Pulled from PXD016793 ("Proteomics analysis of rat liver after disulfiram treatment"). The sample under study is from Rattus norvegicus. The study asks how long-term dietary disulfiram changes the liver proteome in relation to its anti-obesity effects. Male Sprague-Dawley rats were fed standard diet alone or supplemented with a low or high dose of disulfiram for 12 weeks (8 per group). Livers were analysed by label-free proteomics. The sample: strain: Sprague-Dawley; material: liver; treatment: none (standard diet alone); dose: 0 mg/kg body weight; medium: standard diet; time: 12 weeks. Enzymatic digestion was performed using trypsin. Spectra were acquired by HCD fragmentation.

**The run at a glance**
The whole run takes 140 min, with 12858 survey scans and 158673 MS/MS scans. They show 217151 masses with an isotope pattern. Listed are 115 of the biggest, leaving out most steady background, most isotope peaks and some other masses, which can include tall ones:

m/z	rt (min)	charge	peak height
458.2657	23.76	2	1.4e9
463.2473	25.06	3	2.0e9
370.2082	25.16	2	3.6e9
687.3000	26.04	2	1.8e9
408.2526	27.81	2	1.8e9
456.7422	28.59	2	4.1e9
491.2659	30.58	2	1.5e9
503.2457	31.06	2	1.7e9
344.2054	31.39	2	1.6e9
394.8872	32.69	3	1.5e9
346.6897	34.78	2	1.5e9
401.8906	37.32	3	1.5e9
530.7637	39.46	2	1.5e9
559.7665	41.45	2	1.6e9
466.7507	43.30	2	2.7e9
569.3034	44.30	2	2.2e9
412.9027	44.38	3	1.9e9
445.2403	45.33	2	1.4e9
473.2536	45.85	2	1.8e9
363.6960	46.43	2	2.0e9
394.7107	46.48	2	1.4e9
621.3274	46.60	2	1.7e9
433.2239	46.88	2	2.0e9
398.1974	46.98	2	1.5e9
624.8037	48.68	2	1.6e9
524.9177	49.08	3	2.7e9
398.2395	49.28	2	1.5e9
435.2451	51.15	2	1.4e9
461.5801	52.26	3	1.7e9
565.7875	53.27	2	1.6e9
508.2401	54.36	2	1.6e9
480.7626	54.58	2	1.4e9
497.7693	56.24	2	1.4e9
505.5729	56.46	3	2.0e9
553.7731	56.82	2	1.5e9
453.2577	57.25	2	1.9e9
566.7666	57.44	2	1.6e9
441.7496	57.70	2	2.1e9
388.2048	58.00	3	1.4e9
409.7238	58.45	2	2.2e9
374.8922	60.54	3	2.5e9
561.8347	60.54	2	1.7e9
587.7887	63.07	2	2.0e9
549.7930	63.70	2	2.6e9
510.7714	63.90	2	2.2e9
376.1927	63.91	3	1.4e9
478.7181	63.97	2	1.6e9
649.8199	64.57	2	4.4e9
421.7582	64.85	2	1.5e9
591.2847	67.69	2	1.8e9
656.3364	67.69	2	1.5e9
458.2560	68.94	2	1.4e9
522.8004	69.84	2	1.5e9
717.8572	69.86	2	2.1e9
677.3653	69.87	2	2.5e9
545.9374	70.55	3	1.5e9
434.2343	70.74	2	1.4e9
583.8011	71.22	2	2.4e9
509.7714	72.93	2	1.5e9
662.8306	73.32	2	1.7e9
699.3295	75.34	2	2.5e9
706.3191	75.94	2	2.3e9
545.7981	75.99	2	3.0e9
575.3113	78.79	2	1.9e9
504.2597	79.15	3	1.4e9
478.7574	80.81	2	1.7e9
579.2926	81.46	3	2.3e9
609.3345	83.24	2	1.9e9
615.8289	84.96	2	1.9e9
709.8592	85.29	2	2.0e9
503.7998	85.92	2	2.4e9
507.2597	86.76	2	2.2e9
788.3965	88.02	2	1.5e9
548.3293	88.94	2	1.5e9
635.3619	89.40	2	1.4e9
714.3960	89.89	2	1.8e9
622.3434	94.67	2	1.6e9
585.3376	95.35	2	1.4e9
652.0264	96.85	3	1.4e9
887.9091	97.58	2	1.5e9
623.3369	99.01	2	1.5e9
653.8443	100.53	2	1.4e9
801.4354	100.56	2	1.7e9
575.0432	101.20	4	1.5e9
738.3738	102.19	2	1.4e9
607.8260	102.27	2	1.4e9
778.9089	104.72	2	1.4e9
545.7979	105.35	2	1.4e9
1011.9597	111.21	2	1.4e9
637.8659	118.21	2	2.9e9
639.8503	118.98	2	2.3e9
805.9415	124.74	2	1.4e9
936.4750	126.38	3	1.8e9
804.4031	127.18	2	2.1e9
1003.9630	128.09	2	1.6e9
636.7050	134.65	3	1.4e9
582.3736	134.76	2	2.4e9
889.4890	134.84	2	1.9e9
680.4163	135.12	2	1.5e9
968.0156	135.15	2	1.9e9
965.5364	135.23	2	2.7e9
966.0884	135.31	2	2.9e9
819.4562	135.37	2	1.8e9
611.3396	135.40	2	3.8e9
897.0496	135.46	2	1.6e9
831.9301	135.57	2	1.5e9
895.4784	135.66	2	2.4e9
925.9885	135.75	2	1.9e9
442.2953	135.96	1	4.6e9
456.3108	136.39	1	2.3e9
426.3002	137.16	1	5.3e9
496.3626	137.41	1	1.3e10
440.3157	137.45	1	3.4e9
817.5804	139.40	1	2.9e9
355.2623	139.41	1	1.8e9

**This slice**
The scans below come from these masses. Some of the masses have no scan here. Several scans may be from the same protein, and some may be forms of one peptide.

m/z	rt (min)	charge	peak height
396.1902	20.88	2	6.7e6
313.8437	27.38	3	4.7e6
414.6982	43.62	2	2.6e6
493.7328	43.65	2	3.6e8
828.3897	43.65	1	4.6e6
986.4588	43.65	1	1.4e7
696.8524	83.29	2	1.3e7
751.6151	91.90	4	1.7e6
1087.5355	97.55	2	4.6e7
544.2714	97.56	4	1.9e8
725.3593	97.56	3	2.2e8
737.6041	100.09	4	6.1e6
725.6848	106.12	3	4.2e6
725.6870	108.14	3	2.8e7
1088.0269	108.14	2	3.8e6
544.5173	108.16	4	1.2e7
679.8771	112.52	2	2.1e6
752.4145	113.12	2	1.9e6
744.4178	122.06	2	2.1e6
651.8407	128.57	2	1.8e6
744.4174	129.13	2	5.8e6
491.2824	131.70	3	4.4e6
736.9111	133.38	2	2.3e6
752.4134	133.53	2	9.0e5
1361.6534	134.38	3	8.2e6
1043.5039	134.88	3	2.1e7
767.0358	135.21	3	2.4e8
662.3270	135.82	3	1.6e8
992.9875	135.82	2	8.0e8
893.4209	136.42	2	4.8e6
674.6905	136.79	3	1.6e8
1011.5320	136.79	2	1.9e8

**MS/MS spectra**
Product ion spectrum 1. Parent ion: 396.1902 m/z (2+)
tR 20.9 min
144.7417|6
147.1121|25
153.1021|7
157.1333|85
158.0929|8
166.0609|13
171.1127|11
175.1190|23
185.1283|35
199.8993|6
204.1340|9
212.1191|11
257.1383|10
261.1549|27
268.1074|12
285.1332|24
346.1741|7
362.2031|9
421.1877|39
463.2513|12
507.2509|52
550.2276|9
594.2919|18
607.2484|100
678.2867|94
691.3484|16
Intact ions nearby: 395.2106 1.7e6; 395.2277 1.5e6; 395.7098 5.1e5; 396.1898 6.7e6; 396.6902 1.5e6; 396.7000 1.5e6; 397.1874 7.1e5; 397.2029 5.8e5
Assignments:
| m/z | ion |
|---|---|
| 147.1121 | y1 +K |
| 204.1340 | y2 +G |
| 261.1549 | y3 +G |
| 421.1877 | y4 +C[Carbamidomethyl] |
| 550.2276 | y5 +E |
| 607.2484 | y6 +G |
| 678.2867 | y7 +A |
| 185.1283 | b2 +LA |
| 157.1333 | a2 |
Interpretation: LAGEC[Carbamidomethyl]GGK [99%]
From: Delta-1-pyrroline-5-carboxylate dehydrogenase, mitochondrial (Aldh4a1, P0C2X9)

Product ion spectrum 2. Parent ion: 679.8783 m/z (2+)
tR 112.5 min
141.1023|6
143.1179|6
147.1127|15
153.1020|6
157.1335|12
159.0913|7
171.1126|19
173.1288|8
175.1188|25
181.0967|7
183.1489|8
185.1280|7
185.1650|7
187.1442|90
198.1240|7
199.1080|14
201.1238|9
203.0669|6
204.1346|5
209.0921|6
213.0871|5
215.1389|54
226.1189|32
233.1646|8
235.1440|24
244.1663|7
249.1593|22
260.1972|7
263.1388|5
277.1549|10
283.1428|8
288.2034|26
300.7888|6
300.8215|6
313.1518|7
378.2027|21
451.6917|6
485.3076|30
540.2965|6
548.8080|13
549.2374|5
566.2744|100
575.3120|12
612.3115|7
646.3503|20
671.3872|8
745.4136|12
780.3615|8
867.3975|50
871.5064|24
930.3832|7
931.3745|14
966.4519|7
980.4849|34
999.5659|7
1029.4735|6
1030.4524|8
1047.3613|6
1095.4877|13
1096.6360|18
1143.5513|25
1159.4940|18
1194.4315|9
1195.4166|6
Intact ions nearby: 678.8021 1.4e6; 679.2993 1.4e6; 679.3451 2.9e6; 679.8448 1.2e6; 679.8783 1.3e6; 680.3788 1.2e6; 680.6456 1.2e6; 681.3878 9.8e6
Assignments:
| m/z | ion |
|---|---|
| 147.1127 | y1 +K |
| 260.1972 | y2 +I |
| 485.3076 | y4 +PQ |
| 671.3872 | y5 +W |
| 871.5064 | y7 +SL |
| 999.5659 | y8 +Q |
| 548.8080 | y9++ +P |
| 263.1388 | b2 +YV |
| 540.2965 | y9-NH3++ |
| 235.1440 | a2 |
| 159.0913 | imm W |
Interpretation: YVPQSLWPQIK [95%]
From: Delta-1-pyrroline-5-carboxylate dehydrogenase, mitochondrial (Aldh4a1, P0C2X9)

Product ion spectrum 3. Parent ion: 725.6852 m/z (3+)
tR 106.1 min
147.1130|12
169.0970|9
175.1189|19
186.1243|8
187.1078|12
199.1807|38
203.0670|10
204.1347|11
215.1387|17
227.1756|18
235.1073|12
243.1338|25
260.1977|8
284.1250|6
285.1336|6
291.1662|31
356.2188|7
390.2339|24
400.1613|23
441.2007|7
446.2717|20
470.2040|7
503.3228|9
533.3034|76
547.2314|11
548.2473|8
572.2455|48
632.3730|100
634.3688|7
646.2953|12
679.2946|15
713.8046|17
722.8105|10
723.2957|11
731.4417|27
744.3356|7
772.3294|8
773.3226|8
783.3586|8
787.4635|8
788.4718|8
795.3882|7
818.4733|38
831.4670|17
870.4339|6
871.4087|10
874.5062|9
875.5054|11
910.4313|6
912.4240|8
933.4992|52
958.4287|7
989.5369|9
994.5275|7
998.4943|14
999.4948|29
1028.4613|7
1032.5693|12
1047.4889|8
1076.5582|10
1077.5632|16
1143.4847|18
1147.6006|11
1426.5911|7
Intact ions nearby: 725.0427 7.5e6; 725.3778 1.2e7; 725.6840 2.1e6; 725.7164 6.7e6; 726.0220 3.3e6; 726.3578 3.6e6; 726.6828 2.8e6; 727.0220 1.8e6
Assignments:
| m/z | ion |
|---|---|
| 175.1189 | y1 +R |
| 446.2717 | y4 +GTL |
| 533.3034 | y5 +S |
| 632.3730 | y6 +V |
| 731.4417 | y7 +V |
| 818.4733 | y8 +S |
| 933.4992 | y9 +D |
| 1032.5693 | y10 +V |
| 1147.6006 | y11 +D |
| 400.1613 | b3 +N[Deamidated]FH |
| 547.2314 | b4 +F |
| 646.2953 | b5 +V |
| 783.3586 | b6 +H |
| 1028.4613 | b9 +SSA |
| 1143.4847 | b10 +D |
| 572.2455 | b10++ |
| 679.2946 | b12++ +VD |
| 722.8105 | b13++ +S |
| 186.1243 | y3-H2O++ |
| 470.2040 | b8-H2O++ |
| 1426.5911 | b13-H2O |
| 713.8046 | b13-H2O++ |
| 235.1073 | a2 |
| 169.0970 | SV-H2O internal |
| 187.1078 | SV internal |
| 203.0670 | DS internal |
| 215.1387 | TL internal |
| 285.1336 | FH internal |
Interpretation: N[Deamidated]FHFVHSSADVDSVVSGTLR [95%]
From: Delta-1-pyrroline-5-carboxylate dehydrogenase, mitochondrial (Aldh4a1, P0C2X9)

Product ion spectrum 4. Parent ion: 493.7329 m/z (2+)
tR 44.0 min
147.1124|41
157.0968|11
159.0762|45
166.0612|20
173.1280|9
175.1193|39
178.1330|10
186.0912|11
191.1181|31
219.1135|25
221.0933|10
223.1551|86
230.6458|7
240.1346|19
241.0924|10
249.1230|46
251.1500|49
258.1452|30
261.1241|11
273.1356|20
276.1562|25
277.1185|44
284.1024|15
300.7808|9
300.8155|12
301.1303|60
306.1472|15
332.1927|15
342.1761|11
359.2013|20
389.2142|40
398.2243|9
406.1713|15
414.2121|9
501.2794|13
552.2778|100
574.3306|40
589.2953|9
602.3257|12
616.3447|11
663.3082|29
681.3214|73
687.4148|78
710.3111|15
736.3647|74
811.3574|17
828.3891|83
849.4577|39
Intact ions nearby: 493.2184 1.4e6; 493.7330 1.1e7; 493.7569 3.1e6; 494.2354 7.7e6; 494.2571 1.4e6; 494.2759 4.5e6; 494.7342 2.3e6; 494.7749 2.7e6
Assignments:
| m/z | ion |
|---|---|
| 147.1124 | y1 +K |
| 332.1927 | y3 +GQ |
| 389.2142 | y4 +G |
| 552.2778 | y5 +Y |
| 681.3214 | y6 +E |
| 828.3891 | y7 +F |
| 159.0762 | b2 +SA |
| 306.1472 | b3 +F |
| 258.1452 | y2-NH3 |
| 663.3082 | y6-H2O |
| 811.3574 | y7-NH3 |
| 406.1713 | YGGQ internal |
Interpretation: SAFEYGGQK [99%]
From: Delta-1-pyrroline-5-carboxylate dehydrogenase, mitochondrial (Aldh4a1, P0C2X9)

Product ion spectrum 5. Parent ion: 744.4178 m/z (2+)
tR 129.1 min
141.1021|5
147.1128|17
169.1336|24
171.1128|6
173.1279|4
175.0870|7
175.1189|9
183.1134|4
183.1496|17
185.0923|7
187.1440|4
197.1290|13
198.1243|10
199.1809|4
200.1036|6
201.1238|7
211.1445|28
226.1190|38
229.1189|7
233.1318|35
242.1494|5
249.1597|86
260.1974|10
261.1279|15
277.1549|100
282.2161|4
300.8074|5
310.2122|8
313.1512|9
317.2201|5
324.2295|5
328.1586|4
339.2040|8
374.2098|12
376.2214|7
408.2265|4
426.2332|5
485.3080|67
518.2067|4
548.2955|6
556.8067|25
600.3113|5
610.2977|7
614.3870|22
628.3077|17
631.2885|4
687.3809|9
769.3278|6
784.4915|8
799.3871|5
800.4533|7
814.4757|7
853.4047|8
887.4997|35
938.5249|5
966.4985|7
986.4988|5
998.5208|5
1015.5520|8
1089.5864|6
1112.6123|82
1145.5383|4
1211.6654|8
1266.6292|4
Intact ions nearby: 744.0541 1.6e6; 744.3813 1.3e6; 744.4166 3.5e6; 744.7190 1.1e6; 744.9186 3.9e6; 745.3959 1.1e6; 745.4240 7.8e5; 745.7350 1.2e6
Compared with scan 2, this peptide measures about 129.08 Da heavier. Recurring here: scan 2's y1, y2 and y4. Moved by the same mass: that scan's y5 to 800.4533 (y6 here).
Assignments:
| m/z | ion |
|---|---|
| 147.1128 | y1 +K |
| 260.1974 | y2 +I |
| 485.3080 | y4 +PQ |
| 687.3809 | y5 +W[Oxidation] |
| 800.4533 | y6 +L |
| 887.4997 | y7 +S |
| 1015.5520 | y8 +Q |
| 1112.6123 | y9 +P |
| 556.8067 | y9++ |
| 1211.6654 | y10 +V |
| 277.1549 | b2 +LY |
| 376.2214 | b3 +V |
| 998.5208 | y8-NH3 |
| 548.2955 | y9-NH3++ |
| 986.4988 | b8-NH3 |
| 249.1597 | a2 |
| 169.1336 | VP-CO internal |
| 173.1279 | SL-CO internal |
| 183.1134 | SL-H2O internal |
| 197.1290 | VP internal |
| 198.1243 | PQ-CO internal |
| 201.1238 | SL internal |
| 226.1190 | PQ internal |
| 242.1494 | QI internal |
| 313.1512 | PQS internal |
| 339.2040 | PQI internal |
| 426.2332 | PQSL internal |
| 628.3077 | PQSLW[Oxidation] internal |
Interpretation: LYVPQSLW[Oxidation]PQIK [90%]
From: Delta-1-pyrroline-5-carboxylate dehydrogenase, mitochondrial (Aldh4a1, P0C2X9)

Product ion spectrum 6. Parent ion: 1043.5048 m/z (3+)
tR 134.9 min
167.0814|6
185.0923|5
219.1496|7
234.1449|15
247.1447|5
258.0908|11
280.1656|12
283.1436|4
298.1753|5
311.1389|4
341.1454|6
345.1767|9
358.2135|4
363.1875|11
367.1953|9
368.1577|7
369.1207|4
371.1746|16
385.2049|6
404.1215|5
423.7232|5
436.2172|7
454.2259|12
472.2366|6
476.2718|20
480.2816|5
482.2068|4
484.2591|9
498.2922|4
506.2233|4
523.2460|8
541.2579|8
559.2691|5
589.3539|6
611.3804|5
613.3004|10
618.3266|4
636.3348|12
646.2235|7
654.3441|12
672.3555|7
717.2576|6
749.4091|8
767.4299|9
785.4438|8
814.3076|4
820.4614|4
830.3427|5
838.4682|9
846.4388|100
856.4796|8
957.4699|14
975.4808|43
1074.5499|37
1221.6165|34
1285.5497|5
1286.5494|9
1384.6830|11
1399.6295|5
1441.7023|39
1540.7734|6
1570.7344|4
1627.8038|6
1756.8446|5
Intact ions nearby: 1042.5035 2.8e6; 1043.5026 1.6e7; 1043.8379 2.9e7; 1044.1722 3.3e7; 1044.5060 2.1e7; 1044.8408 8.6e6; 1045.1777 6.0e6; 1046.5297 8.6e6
Assignments:
| m/z | ion |
|---|---|
| 234.1449 | y2 +SK |
| 363.1875 | y3 +E |
| 476.2718 | y4 +I |
| 589.3539 | y5 +I |
| 846.4388 | y7 +PC[Carbamidomethyl] |
| 423.7232 | y7++ |
| 975.4808 | y8 +E |
| 1074.5499 | y9 +V |
| 1221.6165 | y10 +F |
| 1384.6830 | y11 +Y |
| 1441.7023 | y12 +G |
| 1540.7734 | y13 +V |
| 1627.8038 | y14 +S |
| 1756.8446 | y15 +E |
| 472.2366 | b5 |
| 559.2691 | b6 +S |
| 672.3555 | b7 +I |
| 785.4438 | b8 +L |
| 856.4796 | b9 +A |
| 345.1767 | y3-H2O |
| 957.4699 | y8-H2O |
| 341.1454 | b4-H2O |
| 454.2259 | b5-H2O |
| 541.2579 | b6-H2O |
| 654.3441 | b7-H2O |
| 767.4299 | b8-H2O |
| 838.4682 | b9-H2O |
| 167.0814 | SP-H2O internal |
| 185.0923 | SP internal |
| 219.1496 | FV-CO internal |
| 247.1447 | FV internal |
| 258.0908 | PC[Carbamidomethyl] internal |
| 280.1656 | PSL-H2O internal |
| 283.1436 | YF-CO internal |
| 298.1753 | PSL internal |
| 311.1389 | YF internal |
| 368.1577 | GYF internal |
| 371.1746 | PC[Carbamidomethyl]I internal |
| 385.2049 | SPSL internal |
| 404.1215 | C[Carbamidomethyl]NE internal |
| 484.2591 | PC[Carbamidomethyl]II internal |
| 498.2922 | PSLSI internal |
| 611.3804 | PSLSIL internal |
| 613.3004 | PC[Carbamidomethyl]IIE internal |
Interpretation: SSPSLSILAGGQC[Carbamidomethyl]NESVGYFVEPC[Carbamidomethyl]IIESK [99%]
From: Delta-1-pyrroline-5-carboxylate dehydrogenase, mitochondrial (Aldh4a1, P0C2X9)

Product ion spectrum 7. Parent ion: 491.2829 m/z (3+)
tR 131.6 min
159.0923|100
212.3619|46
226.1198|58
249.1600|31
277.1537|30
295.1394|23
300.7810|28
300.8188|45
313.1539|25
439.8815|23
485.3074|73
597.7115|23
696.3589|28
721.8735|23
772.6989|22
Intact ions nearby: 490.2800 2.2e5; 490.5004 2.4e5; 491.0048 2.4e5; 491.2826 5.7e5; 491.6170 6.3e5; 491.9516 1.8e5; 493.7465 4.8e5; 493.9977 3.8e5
Assignments:
| m/z | ion |
|---|---|
| 485.3074 | y4 |
| 277.1537 | b2 +LY |
| 249.1600 | a2 |
| 226.1198 | PQ internal |
| 159.0923 | imm W |
Interpretation: LYVPQSLWPQIK [60%]
From: Delta-1-pyrroline-5-carboxylate dehydrogenase, mitochondrial (Aldh4a1, P0C2X9), if the peptide is right

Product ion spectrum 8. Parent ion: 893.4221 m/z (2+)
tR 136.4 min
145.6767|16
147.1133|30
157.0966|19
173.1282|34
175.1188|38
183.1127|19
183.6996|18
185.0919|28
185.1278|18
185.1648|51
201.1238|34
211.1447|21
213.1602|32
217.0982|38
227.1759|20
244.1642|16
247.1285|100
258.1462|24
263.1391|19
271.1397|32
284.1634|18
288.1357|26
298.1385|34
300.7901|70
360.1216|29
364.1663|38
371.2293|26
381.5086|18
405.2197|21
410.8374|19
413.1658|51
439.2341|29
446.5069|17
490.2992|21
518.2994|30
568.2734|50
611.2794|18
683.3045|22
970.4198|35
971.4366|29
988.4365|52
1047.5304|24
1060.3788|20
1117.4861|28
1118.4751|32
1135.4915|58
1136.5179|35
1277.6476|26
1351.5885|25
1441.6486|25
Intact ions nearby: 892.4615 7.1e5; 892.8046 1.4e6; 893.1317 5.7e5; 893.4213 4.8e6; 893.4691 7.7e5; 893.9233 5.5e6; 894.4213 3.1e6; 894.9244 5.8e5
Assignments:
| m/z | ion |
|---|---|
| 247.1285 | y2 +ID |
| 157.0966 | b2 +VG |
| 271.1397 | b3 +N |
| 439.2341 | b5 +PA |
| 568.2734 | b6 +E |
| 683.3045 | b7 +D |
| 988.4365 | b10 +FGT |
| 1135.4915 | b11 +F |
| 970.4198 | b10-H2O |
| 1117.4861 | b11-H2O |
| 1118.4751 | b11-NH3 |
| 1351.5885 | b13-H2O |
| 258.1462 | SAV internal |
| 298.1385 | PAE internal |
| 371.2293 | SAVI internal |
| 413.1658 | PAED internal |
Interpretation: VGNPAEDFGTFFSAVID [99%]
From: Delta-1-pyrroline-5-carboxylate dehydrogenase, mitochondrial (Aldh4a1, P0C2X9)

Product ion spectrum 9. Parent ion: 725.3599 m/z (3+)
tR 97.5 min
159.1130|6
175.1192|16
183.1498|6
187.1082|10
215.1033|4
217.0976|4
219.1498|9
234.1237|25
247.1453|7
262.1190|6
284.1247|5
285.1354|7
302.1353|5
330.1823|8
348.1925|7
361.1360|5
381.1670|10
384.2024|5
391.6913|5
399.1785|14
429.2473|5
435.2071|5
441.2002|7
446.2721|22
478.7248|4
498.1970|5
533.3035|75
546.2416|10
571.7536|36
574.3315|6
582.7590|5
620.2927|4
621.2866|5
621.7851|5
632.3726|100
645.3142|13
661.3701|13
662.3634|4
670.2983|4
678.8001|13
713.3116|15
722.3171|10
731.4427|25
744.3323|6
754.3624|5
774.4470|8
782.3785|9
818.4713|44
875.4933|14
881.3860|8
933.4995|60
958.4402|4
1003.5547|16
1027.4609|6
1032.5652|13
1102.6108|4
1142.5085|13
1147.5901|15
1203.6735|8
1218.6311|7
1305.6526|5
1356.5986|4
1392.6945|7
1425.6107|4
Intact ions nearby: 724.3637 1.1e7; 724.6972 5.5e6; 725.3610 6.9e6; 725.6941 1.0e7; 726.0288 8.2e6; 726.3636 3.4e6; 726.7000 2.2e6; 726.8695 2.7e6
Against scan 3, the neutral mass is about 0.98 Da lighter. The peaks in common include that scan's y4, y5, y6, y7, y8, y9, y10 and y11. Moved by the same mass: scan 3's b3 to 399.1785, b4 to 546.2416, b5 to 645.3142, b6 to 782.3785, b10 to 1142.5085.
Assignments:
| m/z | ion |
|---|---|
| 175.1192 | y1 +R |
| 446.2721 | y4 +GTL |
| 533.3035 | y5 +S |
| 632.3726 | y6 +V |
| 731.4427 | y7 +V |
| 818.4713 | y8 +S |
| 933.4995 | y9 +D |
| 1032.5652 | y10 +V |
| 1147.5901 | y11 +D |
| 1218.6311 | y12 +A |
| 1305.6526 | y13 +S |
| 1392.6945 | y14 +S |
| 262.1190 | b2 +NF |
| 399.1785 | b3 +H |
| 546.2416 | b4 +F |
| 645.3142 | b5 +V |
| 782.3785 | b6 +H |
| 391.6913 | b6++ |
| 435.2071 | b7++ +S |
| 478.7248 | b8++ +S |
| 1027.4609 | b9 +A |
| 1142.5085 | b10 +D |
| 571.7536 | b10++ |
| 621.2866 | b11++ +V |
| 1356.5986 | b12 +D |
| 678.8001 | b12++ |
| 722.3171 | b13++ +S |
| 429.2473 | y4-NH3 |
| 381.1670 | b3-H2O |
| 670.2983 | b12-NH3++ |
| 1425.6107 | b13-H2O |
| 713.3116 | b13-H2O++ |
| 234.1237 | a2 |
| 159.1130 | SV-CO internal |
| 187.1082 | SV internal |
| 215.1033 | DV internal |
| 284.1247 | VDS-H2O internal |
| 285.1354 | FH internal |
| 302.1353 | VDS internal |
| 361.1360 | SSAD internal |
| 384.2024 | HFV internal |
| 621.7851 | b11++ iso1 |
Interpretation: NFHFVHSSADVDSVVSGTLR [99%]
From: Delta-1-pyrroline-5-carboxylate dehydrogenase, mitochondrial (Aldh4a1, P0C2X9)
Likely interfering peptide: FVTVQTISGTGALR (2+, m/z 725.40): b2 247.1453, b3 348.1925, y6 574.3315, y8 774.4470, y9 875.4933, y10 1003.5547, y12 1203.6735

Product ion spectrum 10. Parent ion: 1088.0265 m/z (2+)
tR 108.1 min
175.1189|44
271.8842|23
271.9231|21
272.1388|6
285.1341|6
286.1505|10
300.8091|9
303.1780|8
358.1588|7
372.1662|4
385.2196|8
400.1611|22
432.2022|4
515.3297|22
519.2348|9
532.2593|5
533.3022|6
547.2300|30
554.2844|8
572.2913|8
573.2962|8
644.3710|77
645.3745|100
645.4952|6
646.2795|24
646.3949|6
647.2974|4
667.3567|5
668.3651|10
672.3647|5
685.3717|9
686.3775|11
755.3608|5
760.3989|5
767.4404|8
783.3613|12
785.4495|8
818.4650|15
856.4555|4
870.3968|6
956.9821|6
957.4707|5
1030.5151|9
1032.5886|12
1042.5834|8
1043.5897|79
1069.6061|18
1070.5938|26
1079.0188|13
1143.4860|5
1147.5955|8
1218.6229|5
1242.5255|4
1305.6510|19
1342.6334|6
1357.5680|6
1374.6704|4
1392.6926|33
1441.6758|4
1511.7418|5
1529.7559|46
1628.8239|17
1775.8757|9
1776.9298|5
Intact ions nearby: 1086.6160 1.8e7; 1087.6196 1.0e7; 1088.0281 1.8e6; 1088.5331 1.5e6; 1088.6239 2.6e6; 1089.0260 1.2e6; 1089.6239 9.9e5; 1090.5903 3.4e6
Same neutral mass as scan 3, in a different charge state, but 2 min later. Recurring here: scan 3's b3, b4, b6, b10, y1, y5, y8 and y11.
Assignments:
| m/z | ion |
|---|---|
| 175.1189 | y1 +R |
| 533.3022 | y5 |
| 818.4650 | y8 +SVV |
| 1147.5955 | y11 +DVD |
| 1218.6229 | y12 +A |
| 1305.6510 | y13 +S |
| 1392.6926 | y14 +S |
| 1529.7559 | y15 +H |
| 1628.8239 | y16 +V |
| 1775.8757 | y17 +F |
| 956.9821 | y18++ +H |
| 1030.5151 | y19++ +F |
| 400.1611 | b3 +N[Deamidated]FH |
| 547.2300 | b4 +F |
| 783.3613 | b6 +VH |
| 870.3968 | b7 +S |
| 1143.4860 | b10 +SAD |
| 1357.5680 | b12 +VD |
| 1374.6704 | y14-H2O |
| 1511.7418 | y15-H2O |
| 372.1662 | a3 |
| 519.2348 | a4 |
| 755.3608 | a6 |
| 1079.0188 | parent-H2O++ |
| 432.2022 | FHF internal |
Interpretation: N[Deamidated]FHFVHSSADVDSVVSGTLR [98%]
From: Delta-1-pyrroline-5-carboxylate dehydrogenase, mitochondrial (Aldh4a1, P0C2X9)

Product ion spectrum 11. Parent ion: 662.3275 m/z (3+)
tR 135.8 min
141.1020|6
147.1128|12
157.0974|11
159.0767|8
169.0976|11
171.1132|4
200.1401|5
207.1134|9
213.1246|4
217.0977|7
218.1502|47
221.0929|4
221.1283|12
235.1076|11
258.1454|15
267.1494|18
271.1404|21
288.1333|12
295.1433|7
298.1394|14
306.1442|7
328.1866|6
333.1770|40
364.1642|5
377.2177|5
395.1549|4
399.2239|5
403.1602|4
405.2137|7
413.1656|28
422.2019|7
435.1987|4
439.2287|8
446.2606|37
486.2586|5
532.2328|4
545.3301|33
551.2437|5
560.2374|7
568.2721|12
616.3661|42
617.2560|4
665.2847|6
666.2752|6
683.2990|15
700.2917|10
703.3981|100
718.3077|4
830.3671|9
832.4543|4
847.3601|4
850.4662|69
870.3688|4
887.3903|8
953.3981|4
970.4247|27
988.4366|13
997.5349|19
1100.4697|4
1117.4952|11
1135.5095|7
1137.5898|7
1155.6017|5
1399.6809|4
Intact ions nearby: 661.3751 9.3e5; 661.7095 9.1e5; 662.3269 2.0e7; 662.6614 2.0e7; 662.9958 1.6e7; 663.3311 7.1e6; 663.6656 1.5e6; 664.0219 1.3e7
Compared with scan 8, this peptide measures about 199.13 Da heavier. Recurring here: scan 8's b2, b3, b5, b6, b7, b10 and b11. Moved by the same mass: scan 8's y2 to 446.2606 (y4 here).
Assignments:
| m/z | ion |
|---|---|
| 147.1128 | y1 +K |
| 218.1502 | y2 +A |
| 333.1770 | y3 +D |
| 446.2606 | y4 +I |
| 545.3301 | y5 +V |
| 616.3661 | y6 +A |
| 703.3981 | y7 +S |
| 850.4662 | y8 +F |
| 997.5349 | y9 +F |
| 1155.6017 | y11 +GT |
| 157.0974 | b2 +VG |
| 271.1404 | b3 +N |
| 439.2287 | b5 +PA |
| 568.2721 | b6 +E |
| 683.2990 | b7 +D |
| 830.3671 | b8 +F |
| 887.3903 | b9 +G |
| 988.4366 | b10 +T |
| 1135.5095 | b11 +F |
| 200.1401 | y2-H2O |
| 832.4543 | y8-H2O |
| 1137.5898 | y11-H2O |
| 1399.6809 | y13-H2O |
| 422.2019 | b5-NH3 |
| 551.2437 | b6-NH3 |
| 665.2847 | b7-H2O |
| 666.2752 | b7-NH3 |
| 870.3688 | b9-NH3 |
| 970.4247 | b10-H2O |
| 1117.4952 | b11-H2O |
| 141.1020 | PA-CO internal |
| 159.0767 | GT internal |
| 169.0976 | PA internal |
| 171.1132 | AV internal |
| 207.1134 | FS-CO internal |
| 217.0977 | FS-H2O internal |
| 235.1076 | FS internal |
| 258.1454 | SAV internal |
| 267.1494 | FF-CO internal |
| 288.1333 | FGT-H2O internal |
| 295.1433 | FF internal |
| 298.1394 | PAE internal |
| 306.1442 | FGT internal |
| 328.1866 | VID internal |
| 399.2239 | AVID internal |
| 405.2137 | FSAV internal |
| 413.1656 | PAED internal |
| 560.2374 | PAEDF internal |
| 617.2560 | PAEDFG internal |
Interpretation: VGNPAEDFGTFFSAVIDAK [99%]
From: Delta-1-pyrroline-5-carboxylate dehydrogenase, mitochondrial (Aldh4a1, P0C2X9)

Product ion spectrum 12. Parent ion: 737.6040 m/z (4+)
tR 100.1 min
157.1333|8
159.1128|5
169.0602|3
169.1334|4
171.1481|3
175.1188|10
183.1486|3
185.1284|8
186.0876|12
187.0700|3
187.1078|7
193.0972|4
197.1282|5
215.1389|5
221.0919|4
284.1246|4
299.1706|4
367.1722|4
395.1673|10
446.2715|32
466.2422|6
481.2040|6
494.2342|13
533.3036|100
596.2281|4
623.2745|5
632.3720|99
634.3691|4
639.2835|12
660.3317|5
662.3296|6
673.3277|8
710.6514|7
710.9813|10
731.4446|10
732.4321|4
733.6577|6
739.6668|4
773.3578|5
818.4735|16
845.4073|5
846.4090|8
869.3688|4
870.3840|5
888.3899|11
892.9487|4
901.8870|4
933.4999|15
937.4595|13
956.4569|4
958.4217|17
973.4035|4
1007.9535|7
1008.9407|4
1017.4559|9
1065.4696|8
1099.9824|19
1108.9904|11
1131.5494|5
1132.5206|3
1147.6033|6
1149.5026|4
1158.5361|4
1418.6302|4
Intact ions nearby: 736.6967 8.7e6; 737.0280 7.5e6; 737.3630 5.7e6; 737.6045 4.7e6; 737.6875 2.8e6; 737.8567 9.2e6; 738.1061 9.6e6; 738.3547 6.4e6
Relative to scan 10, this peptide measures about 772.35 Da heavier. The peaks in common include scan 10's y1, y5, y8 and y11.
Assignments:
| m/z | ion |
|---|---|
| 175.1188 | y1 +R |
| 446.2715 | y4 +GTL |
| 533.3036 | y5 +S |
| 632.3720 | y6 +V |
| 731.4446 | y7 +V |
| 818.4735 | y8 +S |
| 933.4999 | y9 +D |
| 1147.6033 | y11 +DV |
| 185.1284 | b2 +LA |
| 773.3578 | b8 |
| 888.3899 | b9 +N[Deamidated] |
| 958.4217 | b18++ |
| 639.2835 | b18+++ |
| 1007.9535 | b19++ +V |
| 1065.4696 | b20++ +D |
| 710.6514 | b20+++ |
| 1108.9904 | b21++ +S |
| 739.6668 | b21+++ |
| 870.3840 | b9-H2O |
| 1017.4559 | b10-H2O |
| 1099.9824 | b21-H2O++ |
| 1149.5026 | b22-H2O++ |
| 157.1333 | a2 |
| 159.1128 | SV-CO internal |
| 169.0602 | GE-H2O internal |
| 187.0700 | GE internal |
| 187.1078 | SV internal |
| 197.1282 | TL-H2O internal |
| 215.1389 | TL internal |
| 710.9813 | b20+++ iso1 |
Interpretation: LAGEC[Carbamidomethyl]GGKN[Deamidated]FHFVHSSADVDSVVSGTLR [85%]
From: Delta-1-pyrroline-5-carboxylate dehydrogenase, mitochondrial (Aldh4a1, P0C2X9)

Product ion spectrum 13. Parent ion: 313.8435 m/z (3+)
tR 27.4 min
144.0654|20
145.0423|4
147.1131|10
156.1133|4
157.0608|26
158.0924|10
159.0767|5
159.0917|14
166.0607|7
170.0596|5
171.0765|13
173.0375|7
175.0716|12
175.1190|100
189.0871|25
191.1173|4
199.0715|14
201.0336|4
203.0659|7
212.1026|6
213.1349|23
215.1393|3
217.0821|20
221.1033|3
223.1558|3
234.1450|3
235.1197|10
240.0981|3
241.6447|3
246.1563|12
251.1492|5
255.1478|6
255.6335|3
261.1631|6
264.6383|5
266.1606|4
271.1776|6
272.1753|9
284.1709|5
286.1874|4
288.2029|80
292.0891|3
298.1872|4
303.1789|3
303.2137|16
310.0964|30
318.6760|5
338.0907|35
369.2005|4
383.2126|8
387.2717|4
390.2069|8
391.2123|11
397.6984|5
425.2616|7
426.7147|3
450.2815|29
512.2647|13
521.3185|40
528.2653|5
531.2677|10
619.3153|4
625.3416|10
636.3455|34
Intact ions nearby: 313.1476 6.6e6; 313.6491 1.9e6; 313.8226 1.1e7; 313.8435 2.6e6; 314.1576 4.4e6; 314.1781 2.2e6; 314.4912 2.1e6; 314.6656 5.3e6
Assignments:
| m/z | ion |
|---|---|
| 175.1190 | y1 +R |
| 246.1563 | y2 +A |
| 383.2126 | y3 +H |
| 512.2647 | y4 +E |
| 625.3416 | y5 +L |
| 158.0924 | b2++ +KW |
| 397.6984 | y6-NH3++ |
| 159.0917 | imm W |
Interpretation: KWLEHAR [95%]
From: Delta-1-pyrroline-5-carboxylate dehydrogenase, mitochondrial (Aldh4a1, P0C2X9)

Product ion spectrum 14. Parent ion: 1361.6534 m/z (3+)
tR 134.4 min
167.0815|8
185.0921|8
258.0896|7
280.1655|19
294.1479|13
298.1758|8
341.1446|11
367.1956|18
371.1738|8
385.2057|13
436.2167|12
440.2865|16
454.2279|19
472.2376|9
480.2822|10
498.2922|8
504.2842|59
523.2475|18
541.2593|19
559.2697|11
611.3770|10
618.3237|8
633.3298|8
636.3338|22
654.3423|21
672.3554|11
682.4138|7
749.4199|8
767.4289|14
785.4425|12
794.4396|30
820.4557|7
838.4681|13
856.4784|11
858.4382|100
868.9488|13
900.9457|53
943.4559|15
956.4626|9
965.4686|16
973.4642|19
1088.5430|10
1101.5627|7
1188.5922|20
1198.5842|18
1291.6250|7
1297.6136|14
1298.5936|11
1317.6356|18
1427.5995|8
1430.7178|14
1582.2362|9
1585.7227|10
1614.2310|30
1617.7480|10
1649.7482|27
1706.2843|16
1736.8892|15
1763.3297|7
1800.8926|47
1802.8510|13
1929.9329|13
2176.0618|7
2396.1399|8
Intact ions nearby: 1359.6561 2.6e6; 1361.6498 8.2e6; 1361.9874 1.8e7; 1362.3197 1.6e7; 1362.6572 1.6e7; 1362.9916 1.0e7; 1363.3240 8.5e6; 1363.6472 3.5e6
Relative to scan 6, the neutral mass is about 954.45 Da heavier. Shared peaks include that scan's b5, b6, b7, b8 and b9. Moved by the same mass, divided by the ion's charge: that scan's y2 to 1188.5922 (y10 here), y3 to 1317.6356 (y11 here), y4 to 1430.7178 (y12 here), y7 to 1800.8926 (y15 here), y7++ to 900.9457 (y15++ here).
Assignments:
| m/z | ion |
|---|---|
| 294.1479 | y2 +M[Oxidation]K |
| 504.2842 | y4 +PI |
| 633.3298 | y5 +E |
| 858.4382 | y7 +PQ |
| 973.4642 | y8 +D |
| 1101.5627 | y9 +K |
| 1188.5922 | y10 +S |
| 1317.6356 | y11 +E |
| 1430.7178 | y12 +I |
| 1800.8926 | y15 +PC[Carbamidomethyl]I |
| 900.9457 | y15++ |
| 1929.9329 | y16 +E |
| 965.4686 | y16++ |
| 2176.0618 | y18 +FV |
| 1088.5430 | y18++ |
| 2396.1399 | y20 +GY |
| 1198.5842 | y20++ |
| 1291.6250 | y22++ +SV |
| 1585.7227 | y27++ |
| 1614.2310 | y28++ +G |
| 1649.7482 | y29++ +A |
| 1706.2843 | y30++ +L |
| 472.2376 | b5 |
| 559.2697 | b6 +S |
| 672.3554 | b7 +I |
| 785.4425 | b8 +L |
| 856.4784 | b9 +A |
| 440.2865 | y4-CH4SO |
| 794.4396 | y7-CH4SO |
| 1736.8892 | y15-CH4SO |
| 868.9488 | y15-CH4SO++ |
| 956.4626 | y16-H2O++ |
| 1582.2362 | y28-CH4SO++ |
| 1617.7480 | y29-CH4SO++ |
| 341.1446 | b4-H2O |
| 454.2279 | b5-H2O |
| 541.2593 | b6-H2O |
| 654.3423 | b7-H2O |
| 767.4289 | b8-H2O |
| 838.4681 | b9-H2O |
| 167.0815 | SP-H2O internal |
| 185.0921 | SP internal |
| 258.0896 | PC[Carbamidomethyl] internal |
| 280.1655 | PSL-H2O internal |
| 298.1758 | PSL internal |
| 371.1738 | PC[Carbamidomethyl]I internal |
| 385.2057 | SPSL internal |
| 498.2922 | PSLSI internal |
| 611.3770 | PSLSIL internal |
Interpretation: SSPSLSILAGGQC[Carbamidomethyl]NESVGYFVEPC[Carbamidomethyl]IIESKDPQEPIM[Oxidation]K [99%]
From: Delta-1-pyrroline-5-carboxylate dehydrogenase, mitochondrial (Aldh4a1, P0C2X9)

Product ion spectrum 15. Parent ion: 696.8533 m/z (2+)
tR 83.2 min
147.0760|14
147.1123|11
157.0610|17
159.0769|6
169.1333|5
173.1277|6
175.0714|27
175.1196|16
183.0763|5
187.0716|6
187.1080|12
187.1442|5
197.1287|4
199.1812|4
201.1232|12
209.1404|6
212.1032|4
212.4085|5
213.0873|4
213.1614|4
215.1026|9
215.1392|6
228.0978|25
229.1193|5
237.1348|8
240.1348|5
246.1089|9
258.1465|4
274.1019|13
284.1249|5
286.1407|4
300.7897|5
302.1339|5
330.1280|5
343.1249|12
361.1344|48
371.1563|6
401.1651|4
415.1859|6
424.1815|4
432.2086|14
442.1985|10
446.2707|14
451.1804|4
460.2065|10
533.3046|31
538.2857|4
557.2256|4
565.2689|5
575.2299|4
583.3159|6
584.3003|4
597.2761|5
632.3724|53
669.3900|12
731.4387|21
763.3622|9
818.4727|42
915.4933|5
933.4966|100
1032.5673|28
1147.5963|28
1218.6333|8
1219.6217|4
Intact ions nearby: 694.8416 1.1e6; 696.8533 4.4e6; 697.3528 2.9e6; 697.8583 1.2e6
Against scan 9, this peptide measures about 781.37 Da lighter. Shared peaks include that scan's y5, y6, y7, y8, y9, y10, y11 and y12. Moved by the same mass: scan 9's b10 to 361.1344 (b4 here), b12 to 575.2299 (b6 here).
Assignments:
| m/z | ion |
|---|---|
| 175.1196 | y1 +R |
| 446.2707 | y4 +GTL |
| 533.3046 | y5 +S |
| 632.3724 | y6 +V |
| 731.4387 | y7 +V |
| 818.4727 | y8 +S |
| 933.4966 | y9 +D |
| 1032.5673 | y10 +V |
| 1147.5963 | y11 +D |
| 1218.6333 | y12 +A |
| 175.0714 | b2 +SS |
| 246.1089 | b3 +A |
| 361.1344 | b4 +D |
| 460.2065 | b5 +V |
| 575.2299 | b6 +D |
| 915.4933 | y9-H2O |
| 157.0610 | b2-H2O |
| 228.0978 | b3-H2O |
| 343.1249 | b4-H2O |
| 557.2256 | b6-H2O |
| 147.0760 | a2 |
| 432.2086 | a5 |
| 159.0769 | SA internal |
| 187.0716 | AD internal |
| 187.1080 | SV internal |
| 187.1442 | TL-CO internal |
| 197.1287 | TL-H2O internal |
| 215.1026 | DV internal |
| 215.1392 | TL internal |
| 274.1019 | SAD internal |
| 284.1249 | VDS-H2O internal |
| 286.1407 | ADV internal |
| 302.1339 | VDS internal |
| 330.1280 | DVD internal |
| 401.1651 | ADVD internal |
Interpretation: SSADVDSVVSGTLR [99%]
From: Delta-1-pyrroline-5-carboxylate dehydrogenase, mitochondrial (Aldh4a1, P0C2X9)

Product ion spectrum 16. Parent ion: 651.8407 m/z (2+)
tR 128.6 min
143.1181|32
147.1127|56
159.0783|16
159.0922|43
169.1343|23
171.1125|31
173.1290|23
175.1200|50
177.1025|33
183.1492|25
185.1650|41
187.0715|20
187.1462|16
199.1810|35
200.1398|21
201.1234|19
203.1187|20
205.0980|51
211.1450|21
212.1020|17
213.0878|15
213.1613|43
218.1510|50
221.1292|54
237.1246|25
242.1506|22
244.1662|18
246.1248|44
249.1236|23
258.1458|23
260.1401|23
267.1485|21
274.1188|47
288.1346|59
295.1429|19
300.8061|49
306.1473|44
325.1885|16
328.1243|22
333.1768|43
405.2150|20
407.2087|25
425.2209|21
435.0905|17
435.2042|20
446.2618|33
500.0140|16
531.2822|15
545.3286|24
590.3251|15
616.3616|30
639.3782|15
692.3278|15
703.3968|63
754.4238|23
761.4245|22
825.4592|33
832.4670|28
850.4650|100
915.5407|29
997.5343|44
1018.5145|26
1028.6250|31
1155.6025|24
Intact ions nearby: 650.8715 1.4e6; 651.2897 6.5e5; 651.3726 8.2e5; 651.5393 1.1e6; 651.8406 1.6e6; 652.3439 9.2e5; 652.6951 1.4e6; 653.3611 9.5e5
Relative to scan 11, this peptide measures about 682.29 Da lighter. Recurring here: scan 11's y3, y4, y5, y6, y7, y8, y9 and y11. Moved by the same mass: scan 11's b9 to 205.0980 (b2 here), b10 to 306.1473 (b3 here).
Assignments:
| m/z | ion |
|---|---|
| 147.1127 | y1 +K |
| 218.1510 | y2 +A |
| 333.1768 | y3 +D |
| 446.2618 | y4 +I |
| 545.3286 | y5 +V |
| 616.3616 | y6 +A |
| 703.3968 | y7 +S |
| 850.4650 | y8 +F |
| 997.5343 | y9 +F |
| 1155.6025 | y11 +GT |
| 205.0980 | b2 +FG |
| 306.1473 | b3 +T |
| 200.1398 | y2-H2O |
| 201.1234 | y2-NH3 |
| 288.1346 | b3-H2O |
| 435.2042 | b4-H2O |
| 177.1025 | a2 |
| 258.1458 | SAV internal |
| 405.2150 | FSAV internal |
Interpretation: FGTFFSAVIDAK [99%]
From: Delta-1-pyrroline-5-carboxylate dehydrogenase, mitochondrial (Aldh4a1, P0C2X9)

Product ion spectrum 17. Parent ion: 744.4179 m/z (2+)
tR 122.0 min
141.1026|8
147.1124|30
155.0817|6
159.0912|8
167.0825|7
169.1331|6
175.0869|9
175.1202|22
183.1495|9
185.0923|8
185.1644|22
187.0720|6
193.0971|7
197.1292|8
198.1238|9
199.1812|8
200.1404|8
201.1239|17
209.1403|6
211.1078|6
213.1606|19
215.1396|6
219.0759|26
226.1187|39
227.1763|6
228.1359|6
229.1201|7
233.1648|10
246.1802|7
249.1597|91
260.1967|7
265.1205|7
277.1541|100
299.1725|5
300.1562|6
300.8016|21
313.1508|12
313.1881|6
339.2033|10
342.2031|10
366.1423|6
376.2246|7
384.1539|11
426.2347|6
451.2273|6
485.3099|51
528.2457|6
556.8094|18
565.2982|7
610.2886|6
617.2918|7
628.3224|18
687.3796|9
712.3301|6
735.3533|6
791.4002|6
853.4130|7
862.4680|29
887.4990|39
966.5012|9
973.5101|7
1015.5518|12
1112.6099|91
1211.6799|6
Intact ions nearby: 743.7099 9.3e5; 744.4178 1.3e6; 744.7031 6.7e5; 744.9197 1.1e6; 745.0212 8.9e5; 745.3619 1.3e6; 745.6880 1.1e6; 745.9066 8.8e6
Same precursor as scan 5, but 7 min earlier. The peaks in common include that scan's y2, y4, y5, y7, y8, y9, y9++ and y10.
Assignments:
| m/z | ion |
|---|---|
| 147.1124 | y1 +K |
| 260.1967 | y2 +I |
| 485.3099 | y4 +PQ |
| 687.3796 | y5 +W[Oxidation] |
| 887.4990 | y7 +SL |
| 1015.5518 | y8 +Q |
| 1112.6099 | y9 +P |
| 556.8094 | y9++ |
| 1211.6799 | y10 +V |
| 277.1541 | b2 +LY |
| 376.2246 | b3 +V |
| 249.1597 | a2 |
| 169.1331 | VP-CO internal |
| 197.1292 | VP internal |
| 198.1238 | PQ-CO internal |
| 201.1239 | SL internal |
| 226.1187 | PQ internal |
| 313.1508 | PQS internal |
| 339.2033 | PQI internal |
| 426.2347 | PQSL internal |
| 159.0912 | imm W |
Interpretation: LYVPQSLW[Oxidation]PQIK [75%]
From: Delta-1-pyrroline-5-carboxylate dehydrogenase, mitochondrial (Aldh4a1, P0C2X9), if the peptide is right

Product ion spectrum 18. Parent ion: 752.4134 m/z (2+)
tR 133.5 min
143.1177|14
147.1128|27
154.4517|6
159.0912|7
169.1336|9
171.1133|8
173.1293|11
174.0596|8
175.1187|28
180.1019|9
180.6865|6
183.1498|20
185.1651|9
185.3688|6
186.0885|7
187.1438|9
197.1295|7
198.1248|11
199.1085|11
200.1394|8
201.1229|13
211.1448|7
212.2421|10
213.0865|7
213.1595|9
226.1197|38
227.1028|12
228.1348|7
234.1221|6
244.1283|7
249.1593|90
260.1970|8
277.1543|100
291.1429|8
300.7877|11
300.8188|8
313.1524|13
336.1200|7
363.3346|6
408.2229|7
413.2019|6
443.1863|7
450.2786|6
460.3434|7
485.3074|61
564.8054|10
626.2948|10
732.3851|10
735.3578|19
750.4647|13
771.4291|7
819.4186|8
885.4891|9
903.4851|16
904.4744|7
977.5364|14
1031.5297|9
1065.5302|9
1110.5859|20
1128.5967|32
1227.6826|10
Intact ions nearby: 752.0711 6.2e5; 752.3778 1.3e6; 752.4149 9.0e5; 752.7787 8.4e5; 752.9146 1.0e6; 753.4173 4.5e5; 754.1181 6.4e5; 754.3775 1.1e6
Relative to scan 5, this peptide measures about 15.99 Da heavier. Recurring here: that scan's b2, y1, y2 and y4. Shifted by that mass, divided by the ion's charge: scan 5's y7 to 903.4851, y9 to 1128.5967, y9++ to 564.8054, y10 to 1227.6826.
Assignments:
| m/z | ion |
|---|---|
| 147.1128 | y1 +K |
| 260.1970 | y2 +I |
| 485.3074 | y4 +PQ |
| 903.4851 | y7 +SLW[Dioxidation] |
| 1128.5967 | y9 +PQ |
| 564.8054 | y9++ |
| 1227.6826 | y10 +V |
| 277.1543 | b2 +LY |
| 885.4891 | y7-H2O |
| 1110.5859 | y9-H2O |
| 249.1593 | a2 |
| 169.1336 | VP-CO internal |
| 173.1293 | SL-CO internal |
| 197.1295 | VP internal |
| 198.1248 | PQ-CO internal |
| 201.1229 | SL internal |
| 226.1197 | PQ internal |
| 313.1524 | PQS internal |
| 159.0912 | imm W |
Interpretation: LYVPQSLW[Dioxidation]PQIK [85%]
From: Delta-1-pyrroline-5-carboxylate dehydrogenase, mitochondrial (Aldh4a1, P0C2X9)

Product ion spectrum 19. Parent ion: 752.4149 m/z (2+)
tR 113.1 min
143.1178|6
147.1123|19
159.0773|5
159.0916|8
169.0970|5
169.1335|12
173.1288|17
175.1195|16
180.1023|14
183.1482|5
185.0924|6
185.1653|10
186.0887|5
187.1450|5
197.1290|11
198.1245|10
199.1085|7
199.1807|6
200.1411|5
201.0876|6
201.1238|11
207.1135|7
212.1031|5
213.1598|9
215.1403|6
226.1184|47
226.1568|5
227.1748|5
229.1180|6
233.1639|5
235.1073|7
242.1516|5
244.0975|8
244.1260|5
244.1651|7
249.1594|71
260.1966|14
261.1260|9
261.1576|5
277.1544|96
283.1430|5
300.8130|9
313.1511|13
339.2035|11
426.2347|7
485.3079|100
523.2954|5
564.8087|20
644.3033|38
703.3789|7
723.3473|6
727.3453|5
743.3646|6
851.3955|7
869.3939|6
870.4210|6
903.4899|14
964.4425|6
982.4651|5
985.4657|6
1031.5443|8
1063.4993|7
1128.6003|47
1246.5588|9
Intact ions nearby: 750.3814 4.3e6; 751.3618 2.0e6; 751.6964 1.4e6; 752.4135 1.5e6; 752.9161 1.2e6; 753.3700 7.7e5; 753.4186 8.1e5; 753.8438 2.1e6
Same precursor as scan 18, but 20 min earlier. Shared peaks include scan 18's b2, y1, y2, y4, y7, y9 and y9++.
Assignments:
| m/z | ion |
|---|---|
| 147.1123 | y1 +K |
| 260.1966 | y2 +I |
| 485.3079 | y4 +PQ |
| 703.3789 | y5 +W[Dioxidation] |
| 903.4899 | y7 +SL |
| 1031.5443 | y8 +Q |
| 1128.6003 | y9 +P |
| 564.8087 | y9++ |
| 277.1544 | b2 +LY |
| 249.1594 | a2 |
| 169.1335 | VP-CO internal |
| 173.1288 | SL-CO internal |
| 197.1290 | VP internal |
| 198.1245 | PQ-CO internal |
| 201.1238 | SL internal |
| 226.1184 | PQ internal |
| 242.1516 | QI internal |
| 313.1511 | PQS internal |
| 339.2035 | PQI internal |
| 426.2347 | PQSL internal |
| 644.3033 | PQSLW[Dioxidation] internal |
| 159.0916 | imm W |
Interpretation: LYVPQSLW[Dioxidation]PQIK [90%]
From: Delta-1-pyrroline-5-carboxylate dehydrogenase, mitochondrial (Aldh4a1, P0C2X9)

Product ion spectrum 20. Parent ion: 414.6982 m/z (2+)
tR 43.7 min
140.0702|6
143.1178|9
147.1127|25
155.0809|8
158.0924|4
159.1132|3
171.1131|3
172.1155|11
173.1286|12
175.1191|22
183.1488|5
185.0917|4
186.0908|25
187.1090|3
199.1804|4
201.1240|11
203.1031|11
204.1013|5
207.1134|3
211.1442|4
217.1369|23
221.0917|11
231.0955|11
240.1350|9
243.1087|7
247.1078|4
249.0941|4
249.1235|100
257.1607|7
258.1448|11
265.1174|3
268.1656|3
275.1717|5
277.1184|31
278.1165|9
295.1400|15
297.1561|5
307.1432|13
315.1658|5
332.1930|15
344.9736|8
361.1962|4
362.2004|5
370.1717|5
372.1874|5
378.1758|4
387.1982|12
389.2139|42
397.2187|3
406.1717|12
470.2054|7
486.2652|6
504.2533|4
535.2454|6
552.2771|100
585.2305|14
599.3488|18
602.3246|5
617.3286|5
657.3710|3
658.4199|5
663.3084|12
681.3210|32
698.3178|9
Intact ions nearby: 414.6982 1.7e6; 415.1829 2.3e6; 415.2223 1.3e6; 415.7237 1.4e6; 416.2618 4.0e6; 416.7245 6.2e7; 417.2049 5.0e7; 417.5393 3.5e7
Against scan 4, the neutral mass is about 158.07 Da lighter. The two peak together, so the shorter may have broken off the longer in the ion source. The peaks in common include scan 4's y1, y3, y4, y5 and y6.
Assignments:
| m/z | ion |
|---|---|
| 147.1127 | y1 +K |
| 275.1717 | y2 +Q |
| 332.1930 | y3 +G |
| 389.2139 | y4 +G |
| 552.2771 | y5 +Y |
| 681.3210 | y6 +E |
| 277.1184 | b2 +FE |
| 257.1607 | y2-H2O |
| 258.1448 | y2-NH3 |
| 315.1658 | y3-NH3 |
| 372.1874 | y4-NH3 |
| 663.3084 | y6-H2O |
| 249.1235 | a2 |
| 221.0917 | YG internal |
| 243.1087 | GGQ internal |
| 406.1717 | YGGQ internal |
Interpretation: FEYGGQK [99%]
From: Delta-1-pyrroline-5-carboxylate dehydrogenase, mitochondrial (Aldh4a1, P0C2X9)

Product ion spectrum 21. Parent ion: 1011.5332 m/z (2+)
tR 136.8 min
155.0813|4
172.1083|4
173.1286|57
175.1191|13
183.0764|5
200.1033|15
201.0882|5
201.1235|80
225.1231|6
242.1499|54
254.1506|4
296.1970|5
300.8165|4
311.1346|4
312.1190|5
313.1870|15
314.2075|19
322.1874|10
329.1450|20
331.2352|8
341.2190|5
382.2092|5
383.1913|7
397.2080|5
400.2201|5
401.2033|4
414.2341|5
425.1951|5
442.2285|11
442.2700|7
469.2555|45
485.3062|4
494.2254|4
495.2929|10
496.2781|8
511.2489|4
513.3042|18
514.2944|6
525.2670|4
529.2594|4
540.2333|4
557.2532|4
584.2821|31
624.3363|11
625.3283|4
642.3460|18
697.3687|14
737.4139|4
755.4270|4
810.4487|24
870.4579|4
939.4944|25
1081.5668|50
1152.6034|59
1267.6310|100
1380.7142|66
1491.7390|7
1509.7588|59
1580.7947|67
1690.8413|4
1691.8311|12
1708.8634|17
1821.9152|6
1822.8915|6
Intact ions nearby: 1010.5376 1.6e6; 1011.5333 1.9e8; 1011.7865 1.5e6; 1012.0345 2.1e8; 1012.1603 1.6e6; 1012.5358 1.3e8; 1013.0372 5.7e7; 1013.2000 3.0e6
Assignments:
| m/z | ion |
|---|---|
| 175.1191 | y1 +R |
| 322.1874 | y2 +F |
| 469.2555 | y3 +F |
| 584.2821 | y4 +D |
| 697.3687 | y5 +I |
| 810.4487 | y6 +L |
| 939.4944 | y7 +E |
| 1081.5668 | y9 +AA |
| 1152.6034 | y10 +A |
| 1267.6310 | y11 +D |
| 1380.7142 | y12 +I |
| 1509.7588 | y13 +E |
| 1580.7947 | y14 +A |
| 1708.8634 | y15 +Q |
| 201.1235 | b2 +TV |
| 314.2075 | b3 +I |
| 442.2700 | b4 +Q |
| 513.3042 | b5 +A |
| 642.3460 | b6 +E |
| 755.4270 | b7 +I |
| 870.4579 | b8 +D |
| 1491.7390 | y13-H2O |
| 1690.8413 | y15-H2O |
| 1691.8311 | y15-NH3 |
| 296.1970 | b3-H2O |
| 495.2929 | b5-H2O |
| 496.2781 | b5-NH3 |
| 624.3363 | b6-H2O |
| 737.4139 | b7-H2O |
| 173.1286 | a2 |
| 485.3062 | a5 |
| 172.1083 | QA-CO internal |
| 183.0764 | AE-H2O internal |
| 200.1033 | QA internal |
| 201.0882 | AE internal |
| 242.1499 | IQ internal |
| 311.1346 | QAE-H2O internal |
| 313.1870 | IQA internal |
| 329.1450 | QAE internal |
| 341.2190 | VIQ internal |
| 442.2285 | IQAE internal |
Interpretation: TVIQAEIDAAAELIDFFR [99%]
From: Delta-1-pyrroline-5-carboxylate dehydrogenase, mitochondrial (Aldh4a1, P0C2X9)

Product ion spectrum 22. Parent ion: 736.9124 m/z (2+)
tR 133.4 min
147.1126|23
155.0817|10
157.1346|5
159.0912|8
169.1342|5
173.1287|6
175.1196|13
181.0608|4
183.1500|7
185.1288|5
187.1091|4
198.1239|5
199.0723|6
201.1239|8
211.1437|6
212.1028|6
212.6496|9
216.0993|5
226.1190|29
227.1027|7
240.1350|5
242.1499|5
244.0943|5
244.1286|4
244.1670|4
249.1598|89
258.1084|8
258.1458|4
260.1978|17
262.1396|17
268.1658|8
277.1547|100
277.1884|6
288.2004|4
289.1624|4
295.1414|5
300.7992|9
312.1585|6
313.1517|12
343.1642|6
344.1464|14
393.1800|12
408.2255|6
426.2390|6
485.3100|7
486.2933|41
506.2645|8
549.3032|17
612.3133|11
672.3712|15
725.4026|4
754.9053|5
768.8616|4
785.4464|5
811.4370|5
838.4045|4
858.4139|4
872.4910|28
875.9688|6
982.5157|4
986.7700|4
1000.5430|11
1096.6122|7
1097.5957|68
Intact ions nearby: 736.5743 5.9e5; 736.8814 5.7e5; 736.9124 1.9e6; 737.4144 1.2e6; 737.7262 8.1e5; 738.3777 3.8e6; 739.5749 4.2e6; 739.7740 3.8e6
Compared with scan 5, this peptide measures about 15.01 Da lighter. Recurring here: scan 5's b2, y1 and y2. Moved by the same mass: that scan's y5 to 672.3712, y6 to 785.4464, y7 to 872.4910, y8 to 1000.5430, y9 to 1097.5957.
Assignments:
| m/z | ion |
|---|---|
| 147.1126 | y1 +K |
| 260.1978 | y2 +I |
| 486.2933 | y4 +PQ[Deamidated] |
| 672.3712 | y5 +W |
| 785.4464 | y6 +L |
| 872.4910 | y7 +S |
| 1000.5430 | y8 +Q |
| 1097.5957 | y9 +P |
| 549.3032 | y9++ |
| 277.1547 | b2 +LY |
| 249.1598 | a2 |
| 173.1287 | SL-CO internal |
| 198.1239 | PQ-CO internal |
| 201.1239 | SL internal |
| 216.0993 | QS internal |
| 226.1190 | PQ internal |
| 227.1027 | PQ[Deamidated] internal |
| 295.1414 | PQS-H2O internal |
| 313.1517 | PQS internal |
| 612.3133 | PQSLW internal |
| 159.0912 | imm W |
Interpretation: LYVPQSLWPQ[Deamidated]IK [98%]
From: Delta-1-pyrroline-5-carboxylate dehydrogenase, mitochondrial (Aldh4a1, P0C2X9)

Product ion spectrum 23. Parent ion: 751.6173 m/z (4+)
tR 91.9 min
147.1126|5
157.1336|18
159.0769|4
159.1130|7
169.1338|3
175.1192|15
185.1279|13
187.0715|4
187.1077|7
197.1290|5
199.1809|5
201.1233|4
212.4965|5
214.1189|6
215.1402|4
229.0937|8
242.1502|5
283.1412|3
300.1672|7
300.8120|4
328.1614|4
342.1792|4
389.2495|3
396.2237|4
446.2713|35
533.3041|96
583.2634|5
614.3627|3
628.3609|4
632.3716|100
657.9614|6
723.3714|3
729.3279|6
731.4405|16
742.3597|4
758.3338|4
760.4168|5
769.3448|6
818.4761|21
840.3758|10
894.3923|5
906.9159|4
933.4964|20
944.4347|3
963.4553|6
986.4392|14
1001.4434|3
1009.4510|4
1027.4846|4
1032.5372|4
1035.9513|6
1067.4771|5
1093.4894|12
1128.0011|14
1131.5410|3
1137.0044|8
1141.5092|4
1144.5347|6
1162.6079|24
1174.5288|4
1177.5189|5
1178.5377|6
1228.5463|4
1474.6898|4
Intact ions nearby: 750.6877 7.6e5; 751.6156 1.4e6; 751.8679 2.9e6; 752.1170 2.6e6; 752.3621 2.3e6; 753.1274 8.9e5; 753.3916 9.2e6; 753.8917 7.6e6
Assignments:
| m/z | ion |
|---|---|
| 175.1192 | y1 +R |
| 389.2495 | y3 +TL |
| 446.2713 | y4 +G |
| 533.3041 | y5 +S |
| 632.3716 | y6 +V |
| 731.4405 | y7 +V |
| 818.4761 | y8 +S |
| 933.4964 | y9 +D |
| 185.1279 | b2 +LA |
| 242.1502 | b3 +G |
| 944.4347 | b9 |
| 1228.5463 | b11 +FH |
| 1474.6898 | b13 +FV |
| 986.4392 | b18++ |
| 657.9614 | b18+++ |
| 1093.4894 | b20++ +VD |
| 729.3279 | b20+++ |
| 1137.0044 | b21++ +S |
| 758.3338 | b21+++ |
| 614.3627 | y6-H2O |
| 1128.0011 | b21-H2O++ |
| 157.1336 | a2 |
| 159.0769 | SA internal |
| 159.1130 | SV-CO internal |
| 187.0715 | GE internal |
| 187.1077 | SV internal |
| 197.1290 | TL-H2O internal |
| 215.1402 | TL internal |
| 300.1672 | K[Carbamidomethyl]N internal |
Interpretation: LAGEC[Carbamidomethyl]GGK[Carbamidomethyl]NFHFVHSSADVDSVVSGTLR [35%]; LAGEC[Carbamidomethyl]GGKNFH[Carbamidomethyl]FVHSSADVDSVVSGTLR [30%]
The site of the modification is ambiguous.
From: Delta-1-pyrroline-5-carboxylate dehydrogenase, mitochondrial (Aldh4a1, P0C2X9), if the peptide is right

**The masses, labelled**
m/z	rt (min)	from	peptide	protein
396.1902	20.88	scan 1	LAGEC[Carbamidomethyl]GGK	Aldh4a1
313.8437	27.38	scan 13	KWLEHAR	Aldh4a1
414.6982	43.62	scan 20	FEYGGQK	Aldh4a1
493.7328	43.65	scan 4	SAFEYGGQK	Aldh4a1
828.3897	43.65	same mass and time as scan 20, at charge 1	FEYGGQK	Aldh4a1
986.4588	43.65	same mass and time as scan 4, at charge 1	SAFEYGGQK	Aldh4a1
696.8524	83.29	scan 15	SSADVDSVVSGTLR	Aldh4a1
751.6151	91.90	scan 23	LAGEC[Carbamidomethyl]GGK[Carbamidomethyl]NFHFVHSSADVDSVVSGTLR (only a guess)	Aldh4a1, if the peptide is right
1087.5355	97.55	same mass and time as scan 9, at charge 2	NFHFVHSSADVDSVVSGTLR	Aldh4a1
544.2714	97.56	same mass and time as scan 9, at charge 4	NFHFVHSSADVDSVVSGTLR	Aldh4a1
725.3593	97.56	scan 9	NFHFVHSSADVDSVVSGTLR	Aldh4a1
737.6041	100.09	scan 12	LAGEC[Carbamidomethyl]GGKN[Deamidated]FHFVHSSADVDSVVSGTLR	Aldh4a1
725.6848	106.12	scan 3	N[Deamidated]FHFVHSSADVDSVVSGTLR	Aldh4a1
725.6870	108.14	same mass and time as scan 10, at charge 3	N[Deamidated]FHFVHSSADVDSVVSGTLR	Aldh4a1
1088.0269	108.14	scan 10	N[Deamidated]FHFVHSSADVDSVVSGTLR	Aldh4a1
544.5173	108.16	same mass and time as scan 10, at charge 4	N[Deamidated]FHFVHSSADVDSVVSGTLR	Aldh4a1
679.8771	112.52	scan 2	YVPQSLWPQIK	Aldh4a1
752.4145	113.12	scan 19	LYVPQSLW[Dioxidation]PQIK	Aldh4a1
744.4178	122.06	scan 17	LYVPQSLW[Oxidation]PQIK (uncertain)	Aldh4a1, if the peptide is right
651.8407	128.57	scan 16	FGTFFSAVIDAK	Aldh4a1
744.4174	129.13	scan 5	LYVPQSLW[Oxidation]PQIK	Aldh4a1
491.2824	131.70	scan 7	LYVPQSLWPQIK (uncertain)	Aldh4a1, if the peptide is right
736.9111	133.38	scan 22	LYVPQSLWPQ[Deamidated]IK	Aldh4a1
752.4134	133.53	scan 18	LYVPQSLW[Dioxidation]PQIK	Aldh4a1
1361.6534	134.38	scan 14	SSPSLSILAGGQC[Carbamidomethyl]NESVGYFVEPC[Carbamidomethyl]IIESKDPQEPIM[Oxidation]K	Aldh4a1
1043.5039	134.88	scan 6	SSPSLSILAGGQC[Carbamidomethyl]NESVGYFVEPC[Carbamidomethyl]IIESK	Aldh4a1
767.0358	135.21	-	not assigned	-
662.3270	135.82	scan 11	VGNPAEDFGTFFSAVIDAK	Aldh4a1
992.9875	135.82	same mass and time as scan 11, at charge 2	VGNPAEDFGTFFSAVIDAK	Aldh4a1
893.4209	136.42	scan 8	VGNPAEDFGTFFSAVID	Aldh4a1
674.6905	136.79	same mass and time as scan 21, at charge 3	TVIQAEIDAAAELIDFFR	Aldh4a1
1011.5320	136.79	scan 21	TVIQAEIDAAAELIDFFR	Aldh4a1

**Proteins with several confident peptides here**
- Scans 1, 2, 3, 4, 5, 6, 8, 9, 10, 11, 12, 13, 14, 15, 16, 18, 19, 20, 21 and 22: 15 peptides of Delta-1-pyrroline-5-carboxylate dehydrogenase, mitochondrial (Aldh4a1, P0C2X9). These scans cover residues 153-170, 310-346, 353-364, 376-394 and 401-444 of its 563 residues. Scans 7, 17 and 23 may belong here too.